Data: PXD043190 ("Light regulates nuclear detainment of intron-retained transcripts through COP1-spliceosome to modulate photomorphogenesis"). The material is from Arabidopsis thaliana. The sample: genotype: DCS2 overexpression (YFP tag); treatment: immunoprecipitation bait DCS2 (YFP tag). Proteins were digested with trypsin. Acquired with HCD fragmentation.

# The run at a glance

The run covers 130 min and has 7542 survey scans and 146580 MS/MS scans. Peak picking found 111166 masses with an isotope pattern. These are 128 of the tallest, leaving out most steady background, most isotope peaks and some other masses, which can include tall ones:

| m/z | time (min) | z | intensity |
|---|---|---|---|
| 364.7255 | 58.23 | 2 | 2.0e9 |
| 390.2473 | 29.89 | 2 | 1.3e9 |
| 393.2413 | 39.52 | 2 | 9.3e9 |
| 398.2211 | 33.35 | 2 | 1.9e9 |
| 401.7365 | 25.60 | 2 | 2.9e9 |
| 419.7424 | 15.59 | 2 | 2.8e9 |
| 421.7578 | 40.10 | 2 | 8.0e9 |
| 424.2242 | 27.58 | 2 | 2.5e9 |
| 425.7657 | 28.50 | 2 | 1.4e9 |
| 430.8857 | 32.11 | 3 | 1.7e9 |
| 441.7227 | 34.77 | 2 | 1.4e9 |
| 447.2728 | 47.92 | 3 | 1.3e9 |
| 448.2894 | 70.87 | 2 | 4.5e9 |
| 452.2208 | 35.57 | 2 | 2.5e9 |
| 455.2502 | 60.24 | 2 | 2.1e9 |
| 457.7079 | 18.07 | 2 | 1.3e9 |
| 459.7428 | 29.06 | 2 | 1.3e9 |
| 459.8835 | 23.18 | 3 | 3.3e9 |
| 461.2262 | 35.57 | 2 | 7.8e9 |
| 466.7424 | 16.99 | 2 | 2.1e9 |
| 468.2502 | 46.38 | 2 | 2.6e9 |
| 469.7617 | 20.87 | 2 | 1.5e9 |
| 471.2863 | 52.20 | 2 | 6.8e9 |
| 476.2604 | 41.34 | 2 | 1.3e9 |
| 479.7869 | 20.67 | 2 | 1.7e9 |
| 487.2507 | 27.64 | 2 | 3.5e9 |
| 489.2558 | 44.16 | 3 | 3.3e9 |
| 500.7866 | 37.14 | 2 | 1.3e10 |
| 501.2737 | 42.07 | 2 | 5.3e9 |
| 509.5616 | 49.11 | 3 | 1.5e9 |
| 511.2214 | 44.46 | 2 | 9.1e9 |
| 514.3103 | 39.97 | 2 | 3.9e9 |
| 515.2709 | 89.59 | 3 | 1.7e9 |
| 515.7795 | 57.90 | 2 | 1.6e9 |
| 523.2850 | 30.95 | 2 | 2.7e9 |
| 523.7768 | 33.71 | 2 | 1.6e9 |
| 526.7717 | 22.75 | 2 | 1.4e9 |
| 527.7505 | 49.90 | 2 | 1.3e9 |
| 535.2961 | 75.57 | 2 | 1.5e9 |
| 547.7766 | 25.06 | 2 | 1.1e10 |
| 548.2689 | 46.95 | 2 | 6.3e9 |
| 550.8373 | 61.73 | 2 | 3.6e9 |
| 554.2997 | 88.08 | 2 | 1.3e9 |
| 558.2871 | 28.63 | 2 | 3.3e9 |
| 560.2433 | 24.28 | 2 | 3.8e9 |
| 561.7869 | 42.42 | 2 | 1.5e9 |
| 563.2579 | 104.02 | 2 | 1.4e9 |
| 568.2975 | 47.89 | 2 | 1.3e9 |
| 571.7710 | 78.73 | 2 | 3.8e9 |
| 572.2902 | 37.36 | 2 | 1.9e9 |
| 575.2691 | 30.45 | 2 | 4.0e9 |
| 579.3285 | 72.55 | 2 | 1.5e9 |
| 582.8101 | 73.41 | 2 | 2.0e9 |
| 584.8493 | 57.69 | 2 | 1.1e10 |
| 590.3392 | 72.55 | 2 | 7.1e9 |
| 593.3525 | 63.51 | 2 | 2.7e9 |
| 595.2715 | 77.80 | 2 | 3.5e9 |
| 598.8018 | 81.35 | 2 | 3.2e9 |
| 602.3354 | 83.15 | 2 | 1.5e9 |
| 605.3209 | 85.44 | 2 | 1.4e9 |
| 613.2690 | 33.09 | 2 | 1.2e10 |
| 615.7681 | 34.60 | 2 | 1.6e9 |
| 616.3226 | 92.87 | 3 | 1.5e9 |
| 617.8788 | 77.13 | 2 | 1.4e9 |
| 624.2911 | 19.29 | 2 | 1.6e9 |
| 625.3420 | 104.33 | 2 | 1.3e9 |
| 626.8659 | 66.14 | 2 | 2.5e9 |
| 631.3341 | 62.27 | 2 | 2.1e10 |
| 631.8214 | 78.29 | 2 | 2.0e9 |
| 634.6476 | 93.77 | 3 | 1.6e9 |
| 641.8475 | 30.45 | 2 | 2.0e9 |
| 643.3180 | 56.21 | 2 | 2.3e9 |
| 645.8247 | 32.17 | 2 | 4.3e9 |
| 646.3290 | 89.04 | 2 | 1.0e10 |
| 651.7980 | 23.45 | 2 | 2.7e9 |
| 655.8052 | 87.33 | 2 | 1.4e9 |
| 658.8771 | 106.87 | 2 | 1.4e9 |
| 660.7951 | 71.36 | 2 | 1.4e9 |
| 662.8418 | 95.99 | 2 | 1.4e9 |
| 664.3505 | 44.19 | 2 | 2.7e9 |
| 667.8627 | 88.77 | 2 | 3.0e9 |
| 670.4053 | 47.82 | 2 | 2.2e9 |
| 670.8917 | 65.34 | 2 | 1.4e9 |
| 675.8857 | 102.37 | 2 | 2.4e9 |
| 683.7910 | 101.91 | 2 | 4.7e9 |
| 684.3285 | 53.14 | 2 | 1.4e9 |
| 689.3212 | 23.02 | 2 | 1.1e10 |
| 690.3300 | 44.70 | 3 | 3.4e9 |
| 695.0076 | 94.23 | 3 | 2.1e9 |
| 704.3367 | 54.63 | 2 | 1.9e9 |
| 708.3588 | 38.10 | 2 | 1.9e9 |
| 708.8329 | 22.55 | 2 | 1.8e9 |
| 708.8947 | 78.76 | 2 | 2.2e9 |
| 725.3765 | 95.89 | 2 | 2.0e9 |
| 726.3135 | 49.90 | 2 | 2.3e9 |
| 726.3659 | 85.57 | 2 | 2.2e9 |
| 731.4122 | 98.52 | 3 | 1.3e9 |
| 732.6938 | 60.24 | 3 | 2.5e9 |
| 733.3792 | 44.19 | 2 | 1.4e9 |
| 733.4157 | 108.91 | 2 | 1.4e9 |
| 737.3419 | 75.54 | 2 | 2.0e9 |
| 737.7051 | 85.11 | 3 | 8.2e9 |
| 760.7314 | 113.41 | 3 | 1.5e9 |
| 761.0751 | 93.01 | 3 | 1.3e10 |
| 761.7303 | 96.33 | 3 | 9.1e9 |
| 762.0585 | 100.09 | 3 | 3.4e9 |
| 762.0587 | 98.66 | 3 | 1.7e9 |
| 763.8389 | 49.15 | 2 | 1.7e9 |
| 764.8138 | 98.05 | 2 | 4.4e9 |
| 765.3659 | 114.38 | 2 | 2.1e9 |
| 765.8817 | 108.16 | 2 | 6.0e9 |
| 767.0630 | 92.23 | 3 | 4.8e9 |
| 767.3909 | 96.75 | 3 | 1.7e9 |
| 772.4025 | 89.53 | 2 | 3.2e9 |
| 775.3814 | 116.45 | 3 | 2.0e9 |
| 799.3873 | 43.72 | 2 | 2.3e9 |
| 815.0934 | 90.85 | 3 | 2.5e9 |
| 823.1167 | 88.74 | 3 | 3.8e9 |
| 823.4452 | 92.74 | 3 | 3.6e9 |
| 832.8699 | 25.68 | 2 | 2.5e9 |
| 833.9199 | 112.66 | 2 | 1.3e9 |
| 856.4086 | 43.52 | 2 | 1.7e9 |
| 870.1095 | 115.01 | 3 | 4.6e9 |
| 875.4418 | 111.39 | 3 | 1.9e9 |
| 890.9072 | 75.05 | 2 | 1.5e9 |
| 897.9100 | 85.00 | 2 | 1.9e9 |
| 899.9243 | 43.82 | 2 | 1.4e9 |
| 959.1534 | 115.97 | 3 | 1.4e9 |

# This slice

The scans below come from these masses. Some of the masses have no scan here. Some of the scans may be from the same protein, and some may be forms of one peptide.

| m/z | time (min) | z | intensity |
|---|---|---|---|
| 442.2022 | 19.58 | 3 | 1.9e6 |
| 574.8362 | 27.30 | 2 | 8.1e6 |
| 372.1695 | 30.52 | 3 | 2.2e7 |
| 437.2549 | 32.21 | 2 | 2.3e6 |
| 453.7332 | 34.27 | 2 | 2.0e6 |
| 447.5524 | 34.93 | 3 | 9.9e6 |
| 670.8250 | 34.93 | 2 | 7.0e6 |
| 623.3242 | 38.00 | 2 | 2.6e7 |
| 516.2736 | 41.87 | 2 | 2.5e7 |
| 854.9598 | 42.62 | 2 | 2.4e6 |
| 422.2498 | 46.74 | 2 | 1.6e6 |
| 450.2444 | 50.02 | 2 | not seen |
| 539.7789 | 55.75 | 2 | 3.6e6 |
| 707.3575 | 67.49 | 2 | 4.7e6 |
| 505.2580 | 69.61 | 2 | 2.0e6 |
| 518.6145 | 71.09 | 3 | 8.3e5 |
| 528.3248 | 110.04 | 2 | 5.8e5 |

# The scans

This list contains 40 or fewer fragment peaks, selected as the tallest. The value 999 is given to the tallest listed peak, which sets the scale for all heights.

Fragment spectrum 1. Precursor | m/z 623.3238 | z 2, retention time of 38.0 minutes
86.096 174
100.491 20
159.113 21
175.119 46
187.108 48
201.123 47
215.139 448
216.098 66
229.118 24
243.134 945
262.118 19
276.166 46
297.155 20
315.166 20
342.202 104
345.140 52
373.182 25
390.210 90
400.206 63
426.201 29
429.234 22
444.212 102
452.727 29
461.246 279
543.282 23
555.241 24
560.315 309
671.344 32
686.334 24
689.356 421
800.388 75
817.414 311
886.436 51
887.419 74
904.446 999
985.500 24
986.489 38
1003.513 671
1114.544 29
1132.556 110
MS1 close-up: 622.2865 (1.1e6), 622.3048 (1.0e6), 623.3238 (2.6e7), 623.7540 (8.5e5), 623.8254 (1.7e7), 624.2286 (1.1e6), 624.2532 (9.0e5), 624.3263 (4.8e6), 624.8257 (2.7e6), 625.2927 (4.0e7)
Interpreted peaks:
86.096 → immonium L/I
159.113 → int(VS-CO)
175.119 → y1
187.108 → int(VS)
201.123 → int(EV-CO)
215.139 → a2
216.098 → int(SQ)
229.118 → int(EV)
243.134 → b2
276.166 → y2
297.155 → int(VSQ-H2O)
315.166 → int(VSQ)
342.202 → b3
345.140 → int(SQE)
373.182 → y3-NH3
390.210 → y3
400.206 → y7-H2O^2
429.234 → b4
452.727 → y8^2
461.246 → y4
560.315 → y5
671.344 → y6-H2O
686.334 → b6
689.356 → y6
800.388 → y7-NH3
817.414 → y7
886.436 → y8-H2O
887.419 → y8-NH3
904.446 → y8
985.500 → y9-H2O
986.489 → y9-NH3
1003.513 → y9
1114.544 → y10-H2O
1132.556 → y10
Peptide: IEVSQEVANTR (99%)

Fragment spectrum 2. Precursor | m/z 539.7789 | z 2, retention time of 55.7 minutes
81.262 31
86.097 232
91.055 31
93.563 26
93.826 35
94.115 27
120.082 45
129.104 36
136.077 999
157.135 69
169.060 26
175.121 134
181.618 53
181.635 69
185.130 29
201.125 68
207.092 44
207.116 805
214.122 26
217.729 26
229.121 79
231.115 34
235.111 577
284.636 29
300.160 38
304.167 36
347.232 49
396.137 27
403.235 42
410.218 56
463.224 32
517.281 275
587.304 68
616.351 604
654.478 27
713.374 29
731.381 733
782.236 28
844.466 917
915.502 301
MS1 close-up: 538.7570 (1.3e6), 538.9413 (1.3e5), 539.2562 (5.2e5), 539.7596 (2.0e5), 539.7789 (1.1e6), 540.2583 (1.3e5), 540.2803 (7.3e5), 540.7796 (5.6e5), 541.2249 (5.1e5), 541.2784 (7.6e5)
Interpreted peaks:
86.097 → immonium L/I
136.077 → immonium Y
157.135 → int(AL-CO)
175.121 → y1
185.130 → int(AL)
201.125 → int(LD-CO)
207.116 → a2
214.122 → int(VN)
229.121 → int(LD)
235.111 → b2
300.160 → int(ALD)
304.167 → y2
403.235 → y3
463.224 → b4
517.281 → y4
616.351 → y5
713.374 → y6-H2O
731.381 → y6
844.466 → y7
915.502 → y8
Peptide: YALDVNVER (99%)

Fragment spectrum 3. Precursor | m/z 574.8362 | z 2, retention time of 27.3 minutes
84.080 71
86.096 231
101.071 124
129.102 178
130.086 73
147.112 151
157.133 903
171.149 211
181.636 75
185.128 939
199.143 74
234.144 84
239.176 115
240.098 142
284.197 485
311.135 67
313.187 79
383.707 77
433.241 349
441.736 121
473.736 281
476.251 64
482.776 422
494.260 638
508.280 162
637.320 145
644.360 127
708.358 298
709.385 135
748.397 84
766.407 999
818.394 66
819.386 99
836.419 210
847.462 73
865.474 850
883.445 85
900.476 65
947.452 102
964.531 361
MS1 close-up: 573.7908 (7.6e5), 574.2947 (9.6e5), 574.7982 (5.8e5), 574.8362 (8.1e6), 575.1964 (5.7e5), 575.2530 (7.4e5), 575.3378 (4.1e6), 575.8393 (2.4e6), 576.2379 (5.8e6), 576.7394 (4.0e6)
Interpreted peaks:
84.080 → immonium K-NH3
86.096 → immonium L/I
129.102 → y1-H2O
130.086 → y1-NH3
147.112 → y1
157.133 → a2
171.149 → int(VV-CO)
185.128 → b2
199.143 → int(VV)
234.144 → y2
284.197 → b3
313.187 → int(SKP)
383.707 → y7^2
433.241 → y8^2
476.251 → y4-H2O
482.776 → y9^2
494.260 → y4
709.385 → y6
748.397 → y7-H2O
766.407 → y7
847.462 → y8-H2O
865.474 → y8
Peptide: ALVVGSKPYSK (99%)

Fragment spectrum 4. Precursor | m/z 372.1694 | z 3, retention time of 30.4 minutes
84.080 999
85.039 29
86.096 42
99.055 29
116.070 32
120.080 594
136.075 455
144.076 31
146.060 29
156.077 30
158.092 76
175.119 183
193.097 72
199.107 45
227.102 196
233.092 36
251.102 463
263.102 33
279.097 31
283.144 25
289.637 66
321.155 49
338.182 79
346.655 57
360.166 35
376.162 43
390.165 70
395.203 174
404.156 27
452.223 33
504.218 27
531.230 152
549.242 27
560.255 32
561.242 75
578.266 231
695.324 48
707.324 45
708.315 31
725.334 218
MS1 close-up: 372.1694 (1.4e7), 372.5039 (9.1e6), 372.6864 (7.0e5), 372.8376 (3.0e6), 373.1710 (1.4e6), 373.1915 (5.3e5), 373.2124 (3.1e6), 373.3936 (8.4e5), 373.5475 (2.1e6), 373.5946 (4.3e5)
Interpreted peaks:
136.075 → immonium Y
158.092 → y1-NH3
175.119 → y1
321.155 → y2-NH3
338.182 → y2
395.203 → y3
452.223 → y4
Peptide: GGVSSGESGGYR at M+2 (75%); else something else (25%)

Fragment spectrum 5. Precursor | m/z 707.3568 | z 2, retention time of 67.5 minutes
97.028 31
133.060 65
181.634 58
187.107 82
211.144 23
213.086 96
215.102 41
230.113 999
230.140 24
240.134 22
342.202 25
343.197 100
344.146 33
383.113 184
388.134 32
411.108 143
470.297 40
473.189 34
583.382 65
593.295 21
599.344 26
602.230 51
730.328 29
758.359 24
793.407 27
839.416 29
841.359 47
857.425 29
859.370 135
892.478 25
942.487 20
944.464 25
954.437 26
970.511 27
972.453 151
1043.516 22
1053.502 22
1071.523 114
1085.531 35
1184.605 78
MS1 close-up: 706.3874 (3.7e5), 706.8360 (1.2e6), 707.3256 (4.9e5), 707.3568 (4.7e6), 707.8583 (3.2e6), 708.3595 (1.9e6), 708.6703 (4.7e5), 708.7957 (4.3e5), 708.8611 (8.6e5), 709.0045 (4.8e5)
Interpreted peaks:
133.060 → y1
187.107 → a2
211.144 → int(LP)
213.086 → y2-NH3
215.102 → b2
230.113 → y2
342.202 → int(EIV)
343.197 → y3
344.146 → b3
388.134 → int(EEE)
470.297 → int(KEIV)
473.189 → b4
602.230 → b5
730.328 → b6
841.359 → b7-H2O
859.370 → b7
954.437 → b8-H2O
972.453 → b8
1053.502 → b9-H2O
1071.523 → b9
1184.605 → b10
Peptide: DVEEEKEIVLPN (99%)

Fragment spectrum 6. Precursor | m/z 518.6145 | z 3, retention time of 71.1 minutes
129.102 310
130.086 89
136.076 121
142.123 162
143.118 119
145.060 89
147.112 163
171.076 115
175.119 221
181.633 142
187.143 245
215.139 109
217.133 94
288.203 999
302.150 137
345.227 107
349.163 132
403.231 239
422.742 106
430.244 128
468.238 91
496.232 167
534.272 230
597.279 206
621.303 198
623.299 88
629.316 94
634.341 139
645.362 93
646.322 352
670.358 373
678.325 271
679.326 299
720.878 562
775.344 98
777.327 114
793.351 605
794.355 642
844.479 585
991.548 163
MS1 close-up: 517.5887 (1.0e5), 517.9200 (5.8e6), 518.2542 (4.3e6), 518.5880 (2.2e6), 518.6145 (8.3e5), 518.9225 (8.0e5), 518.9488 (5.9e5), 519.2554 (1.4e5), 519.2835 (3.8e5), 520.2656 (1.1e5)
Interpreted peaks:
129.102 → y1-H2O
130.086 → y1-NH3
147.112 → y1
187.143 → a2
215.139 → b2
349.163 → int(GGPH)
422.742 → y8^2
634.341 → y6
670.358 → y13^2
720.878 → y14^2
844.479 → y8
991.548 → y9
Peptide: ITGGPHFPLTSDALK (90%)

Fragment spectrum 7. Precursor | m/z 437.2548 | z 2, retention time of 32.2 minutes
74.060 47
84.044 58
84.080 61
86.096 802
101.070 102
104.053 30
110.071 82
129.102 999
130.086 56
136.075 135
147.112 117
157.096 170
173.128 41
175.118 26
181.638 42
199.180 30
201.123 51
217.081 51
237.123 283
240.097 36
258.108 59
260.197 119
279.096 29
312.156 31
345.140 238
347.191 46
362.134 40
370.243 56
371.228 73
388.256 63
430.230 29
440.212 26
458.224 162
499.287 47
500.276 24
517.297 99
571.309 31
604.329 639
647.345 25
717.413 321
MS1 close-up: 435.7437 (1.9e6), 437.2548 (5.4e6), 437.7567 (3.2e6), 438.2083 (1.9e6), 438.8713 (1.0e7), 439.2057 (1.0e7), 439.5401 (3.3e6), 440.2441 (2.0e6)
Interpreted peaks:
84.044 → immonium E-H2O
84.080 → immonium K-NH3
86.096 → immonium L/I
101.070 → immonium Q
129.102 → a2
130.086 → y1-NH3
147.112 → y1
157.096 → b2
173.128 → int(IS-CO)
201.123 → int(IS)
217.081 → int(SE)
240.097 → int(EQ-H2O)
258.108 → int(EQ)
260.197 → y2
345.140 → int(SEQ)
370.243 → y3-H2O
371.228 → y3-NH3
388.256 → y3
458.224 → int(ISEQ)
499.287 → y4-H2O
500.276 → y4-NH3
517.297 → y4
604.329 → y5
717.413 → y6
Peptide: GVISEQIK (99%)

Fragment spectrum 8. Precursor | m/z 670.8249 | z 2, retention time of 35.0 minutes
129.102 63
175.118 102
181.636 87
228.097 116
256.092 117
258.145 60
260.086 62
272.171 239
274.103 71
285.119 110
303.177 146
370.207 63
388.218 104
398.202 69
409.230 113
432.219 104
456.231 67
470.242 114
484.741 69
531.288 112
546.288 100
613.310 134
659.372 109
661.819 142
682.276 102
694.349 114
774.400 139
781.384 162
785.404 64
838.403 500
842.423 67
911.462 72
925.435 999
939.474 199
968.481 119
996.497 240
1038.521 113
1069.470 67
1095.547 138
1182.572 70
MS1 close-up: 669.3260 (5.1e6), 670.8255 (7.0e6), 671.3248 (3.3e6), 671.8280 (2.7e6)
Interpreted peaks:
175.118 → y1
228.097 → b3-H2O
258.145 → int(SGL)
285.119 → b4-H2O
303.177 → y2
398.202 → b5-H2O
432.219 → y3
531.288 → y4
661.819 → p-H2O^2
694.349 → y5
781.384 → y6
838.403 → y7
925.435 → y8
1038.521 → y9
1095.547 → y10
1182.572 → y11
Peptide: GTSGLSGSYVEQR (99%)

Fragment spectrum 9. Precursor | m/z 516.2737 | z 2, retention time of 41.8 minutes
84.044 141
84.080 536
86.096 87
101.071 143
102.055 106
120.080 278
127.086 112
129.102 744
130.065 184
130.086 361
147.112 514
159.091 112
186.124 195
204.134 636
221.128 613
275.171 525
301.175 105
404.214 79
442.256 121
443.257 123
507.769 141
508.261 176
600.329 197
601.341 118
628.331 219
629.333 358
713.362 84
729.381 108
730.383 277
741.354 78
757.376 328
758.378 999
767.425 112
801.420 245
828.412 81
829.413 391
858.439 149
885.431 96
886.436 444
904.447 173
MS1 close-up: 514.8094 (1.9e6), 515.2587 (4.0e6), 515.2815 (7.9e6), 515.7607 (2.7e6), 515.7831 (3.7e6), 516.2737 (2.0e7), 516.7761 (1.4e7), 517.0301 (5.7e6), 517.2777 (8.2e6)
Interpreted peaks:
84.044 → immonium E-H2O
84.080 → immonium K-NH3
102.055 → immonium E
129.102 → y1-H2O
130.086 → y1-NH3
147.112 → y1
159.091 → immonium W
186.124 → y2-H2O
204.134 → y2
275.171 → y3
404.214 → y4
442.256 → b3
628.331 → b4
729.381 → a5
757.376 → b5
828.412 → b6
885.431 → b7
Peptide: RVWWEAGK (99%)

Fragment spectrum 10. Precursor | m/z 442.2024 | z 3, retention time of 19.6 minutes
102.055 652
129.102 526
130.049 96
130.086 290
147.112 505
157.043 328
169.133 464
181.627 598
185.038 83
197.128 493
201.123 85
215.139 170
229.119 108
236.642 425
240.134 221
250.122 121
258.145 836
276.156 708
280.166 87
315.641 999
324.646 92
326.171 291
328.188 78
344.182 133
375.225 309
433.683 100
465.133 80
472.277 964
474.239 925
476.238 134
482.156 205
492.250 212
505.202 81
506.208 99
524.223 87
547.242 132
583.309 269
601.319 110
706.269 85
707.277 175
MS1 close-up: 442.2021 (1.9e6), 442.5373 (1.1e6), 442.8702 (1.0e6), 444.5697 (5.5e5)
Interpreted peaks: no ion series assigned
Peptide: no peptide assigned

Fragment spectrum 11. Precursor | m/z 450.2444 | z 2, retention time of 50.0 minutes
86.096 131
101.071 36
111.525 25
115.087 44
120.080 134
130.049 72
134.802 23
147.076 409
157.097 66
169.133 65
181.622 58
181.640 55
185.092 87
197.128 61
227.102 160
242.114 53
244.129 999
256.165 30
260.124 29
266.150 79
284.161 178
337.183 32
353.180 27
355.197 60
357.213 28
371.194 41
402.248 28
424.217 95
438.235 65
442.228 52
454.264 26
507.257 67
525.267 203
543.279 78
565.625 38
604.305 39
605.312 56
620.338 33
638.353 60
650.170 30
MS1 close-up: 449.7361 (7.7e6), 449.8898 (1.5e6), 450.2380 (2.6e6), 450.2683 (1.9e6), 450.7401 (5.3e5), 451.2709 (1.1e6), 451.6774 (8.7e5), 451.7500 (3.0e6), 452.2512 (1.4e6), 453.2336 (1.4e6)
Interpreted peaks:
86.096 → immonium L/I
101.071 → immonium Q
130.049 → y1-NH3
147.076 → y1
157.097 → a2
169.133 → int(PV-CO)
185.092 → b2
197.128 → int(PV)
227.102 → y2-NH3
242.114 → int(SAT-H2O)
244.129 → y2
256.165 → a3
260.124 → int(SAT)
266.150 → b3-H2O
284.161 → b3
353.180 → b4-H2O
355.197 → int(PVSA)
357.213 → y3
371.194 → b4
424.217 → b5-H2O
442.228 → b5
525.267 → b6-H2O
543.279 → b6
638.353 → b7-H2O
Peptide: SPVSATLPQ (99%)

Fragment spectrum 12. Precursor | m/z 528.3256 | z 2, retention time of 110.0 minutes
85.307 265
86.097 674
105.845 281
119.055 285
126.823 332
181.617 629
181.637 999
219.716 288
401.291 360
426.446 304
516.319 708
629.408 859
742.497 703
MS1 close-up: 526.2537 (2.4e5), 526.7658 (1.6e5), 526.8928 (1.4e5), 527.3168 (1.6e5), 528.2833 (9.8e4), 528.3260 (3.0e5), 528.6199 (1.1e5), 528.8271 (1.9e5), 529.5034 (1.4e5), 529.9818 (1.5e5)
Interpreted peaks:
86.097 → immonium L/I
401.291 → y3
516.319 → y4
629.408 → y5
742.497 → y6
Peptide: EAILLDLLR (98%)

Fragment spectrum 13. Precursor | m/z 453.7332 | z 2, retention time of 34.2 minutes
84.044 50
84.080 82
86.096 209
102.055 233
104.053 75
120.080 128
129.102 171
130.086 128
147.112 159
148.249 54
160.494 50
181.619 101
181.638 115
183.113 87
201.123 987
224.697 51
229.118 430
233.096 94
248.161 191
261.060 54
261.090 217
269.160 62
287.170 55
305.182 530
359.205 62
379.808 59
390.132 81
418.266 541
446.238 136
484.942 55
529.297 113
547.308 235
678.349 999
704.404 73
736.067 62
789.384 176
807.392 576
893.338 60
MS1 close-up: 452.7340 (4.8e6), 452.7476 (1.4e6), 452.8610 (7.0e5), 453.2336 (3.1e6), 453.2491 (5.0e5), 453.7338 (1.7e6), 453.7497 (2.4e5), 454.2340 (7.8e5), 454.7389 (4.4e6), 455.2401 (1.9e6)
Interpreted peaks:
84.044 → immonium E-H2O
84.080 → immonium K-NH3
86.096 → immonium L/I
102.055 → immonium E
104.053 → immonium M
129.102 → y1-H2O
130.086 → y1-NH3
147.112 → y1
201.123 → a2
229.118 → b2
233.096 → int(EM-CO)
248.161 → y2
261.090 → int(EM)
287.170 → y3-H2O
305.182 → y3
390.132 → int(EME)
418.266 → y4
529.297 → y5-H2O
547.308 → y5
678.349 → y6
789.384 → y7-H2O
807.392 → y7
Peptide: VEMELGTK (99%)

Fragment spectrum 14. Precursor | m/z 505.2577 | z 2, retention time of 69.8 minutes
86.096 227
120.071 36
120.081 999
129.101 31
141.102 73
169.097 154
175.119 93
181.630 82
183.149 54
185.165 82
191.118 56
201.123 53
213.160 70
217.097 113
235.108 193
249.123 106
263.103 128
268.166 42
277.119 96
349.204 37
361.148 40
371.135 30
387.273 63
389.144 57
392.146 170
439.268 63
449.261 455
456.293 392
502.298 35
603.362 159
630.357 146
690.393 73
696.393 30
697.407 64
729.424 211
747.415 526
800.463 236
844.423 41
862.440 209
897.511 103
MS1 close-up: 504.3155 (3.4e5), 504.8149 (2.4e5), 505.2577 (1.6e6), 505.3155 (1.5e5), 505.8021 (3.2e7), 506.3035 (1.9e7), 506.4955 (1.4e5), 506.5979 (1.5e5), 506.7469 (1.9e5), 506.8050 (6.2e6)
Interpreted peaks:
86.096 → immonium L/I
120.081 → immonium F
141.102 → int(PA-CO)
169.097 → int(PA)
175.119 → y1
235.108 → a2
263.103 → b2
389.144 → b4-H2O
439.268 → y4-NH3
456.293 → y4
603.362 → y5
690.393 → y6
747.415 → y7
862.440 → y8
Peptide: FDGSFPALR (99%)
Likely interfering peptide: IPAVQDLVR (2+), giving y3 387.273, y4 502.298, y5 630.357, y6 729.424, y7 800.463, y8 897.511

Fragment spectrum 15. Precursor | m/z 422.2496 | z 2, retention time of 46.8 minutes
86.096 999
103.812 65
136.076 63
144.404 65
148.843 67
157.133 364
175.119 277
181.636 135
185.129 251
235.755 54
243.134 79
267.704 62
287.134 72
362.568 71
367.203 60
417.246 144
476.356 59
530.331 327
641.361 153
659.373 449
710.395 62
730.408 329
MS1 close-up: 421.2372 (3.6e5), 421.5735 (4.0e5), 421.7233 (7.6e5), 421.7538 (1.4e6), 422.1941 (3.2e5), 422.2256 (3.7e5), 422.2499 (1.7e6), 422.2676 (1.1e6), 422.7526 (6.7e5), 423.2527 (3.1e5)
Interpreted peaks:
86.096 → immonium L/I
157.133 → a2
175.119 → y1
185.129 → b2
243.134 → int(EL)
287.134 → y2-NH3
417.246 → y3
530.331 → y4
641.361 → y5-H2O
659.373 → y5
730.408 → y6
Peptide: LAELLER (95%)

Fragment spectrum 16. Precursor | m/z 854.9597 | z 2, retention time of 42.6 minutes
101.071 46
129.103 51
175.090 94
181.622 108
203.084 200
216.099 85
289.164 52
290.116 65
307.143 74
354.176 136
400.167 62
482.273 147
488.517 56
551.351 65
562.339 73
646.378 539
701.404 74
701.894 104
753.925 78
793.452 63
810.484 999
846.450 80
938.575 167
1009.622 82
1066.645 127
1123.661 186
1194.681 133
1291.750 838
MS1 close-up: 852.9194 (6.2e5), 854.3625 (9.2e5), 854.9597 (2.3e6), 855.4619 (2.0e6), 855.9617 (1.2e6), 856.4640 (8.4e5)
Interpreted peaks:
101.071 → immonium Q
175.090 → a2
203.084 → b2
216.099 → int(SQ)
290.116 → b3
354.176 → int(QPAG)
400.167 → b4-H2O
482.273 → int(PAGGAK)
562.339 → y11^2
646.378 → y13^2
701.404 → y14-H2O^2
701.894 → y14-NH3^2
753.925 → y15^2
793.452 → y7-NH3
810.484 → y7
846.450 → p-NH3^2
938.575 → y8
1009.622 → y9
1066.645 → y10
1123.661 → y11
1194.681 → y12
1291.750 → y13
Peptide: MASQPAGGAKPPTVQIR (99%)

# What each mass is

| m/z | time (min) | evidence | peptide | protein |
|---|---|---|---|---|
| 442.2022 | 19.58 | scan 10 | not assigned | - |
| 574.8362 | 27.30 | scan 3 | ALVVGSKPYSK | FKBP17-2 |
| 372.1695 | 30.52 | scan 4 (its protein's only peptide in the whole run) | GGVSSGESGGYR at M+2 (uncertain) | RGGA, if the peptide is right (rests on one peptide) |
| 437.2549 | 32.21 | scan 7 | GVISEQIK | FKBP17-2 |
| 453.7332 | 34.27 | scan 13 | VEMELGTK | SDH5 |
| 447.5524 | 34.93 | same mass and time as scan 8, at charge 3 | GTSGLSGSYVEQR | SDH5 |
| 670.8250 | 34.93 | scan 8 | GTSGLSGSYVEQR | SDH5 |
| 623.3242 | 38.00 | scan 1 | IEVSQEVANTR | FKBP17-2 |
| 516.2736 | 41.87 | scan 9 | RVWWEAGK | RPL28 |
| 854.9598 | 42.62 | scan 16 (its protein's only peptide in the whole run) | MASQPAGGAKPPTVQIR | RABD2B (rests on one peptide) |
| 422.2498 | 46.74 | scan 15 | LAELLER | STY46 |
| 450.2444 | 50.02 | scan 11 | SPVSATLPQ | very-long-chain (3R)-3-hydroxyacyl-CoA dehydratase (A0A7G2FBN7) |
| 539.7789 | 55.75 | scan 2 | YALDVNVER | STY46 (or a close relative) |
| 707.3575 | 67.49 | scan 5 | DVEEEKEIVLPN | FKBP17-2 |
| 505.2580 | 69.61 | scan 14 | FDGSFPALR | MFB13.23 |
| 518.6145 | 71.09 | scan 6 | ITGGPHFPLTSDALK | DUF2062 domain-containing protein (A0A654EF19) |
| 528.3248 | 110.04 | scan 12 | EAILLDLLR | very-long-chain (3R)-3-hydroxyacyl-CoA dehydratase (A0A7G2FBN7) |

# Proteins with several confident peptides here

- Scans 1, 3, 5 and 7: 4 peptides of Peptidyl-prolyl cis-trans isomerase FKBP17-2, chloroplastic (FKBP17-2, Q9LDY5). These scans cover residues 91-98, 101-123 and 175-185 of its 247 residues.
- Scans 2 and 15: 2 peptides of Serine/threonine-protein kinase STY46 (STY46, F4JTP5). These scans cover residues 71-79 and 514-520 of its 575 residues. 1 of the peptides could also come from a close relative.
- Scans 8 and 13: 2 peptides of Succinate dehydrogenase subunit 5, mitochondrial (SDH5, Q9SX77). These scans cover residues 215-222 and 244-256 of its 257 residues.
- Scans 11 and 12: 2 peptides of very-long-chain (3R)-3-hydroxyacyl-CoA dehydratase (AT9943_LOCUS18805, A0A7G2FBN7). These scans cover residues 432-440 and 749-757 of its 898 residues.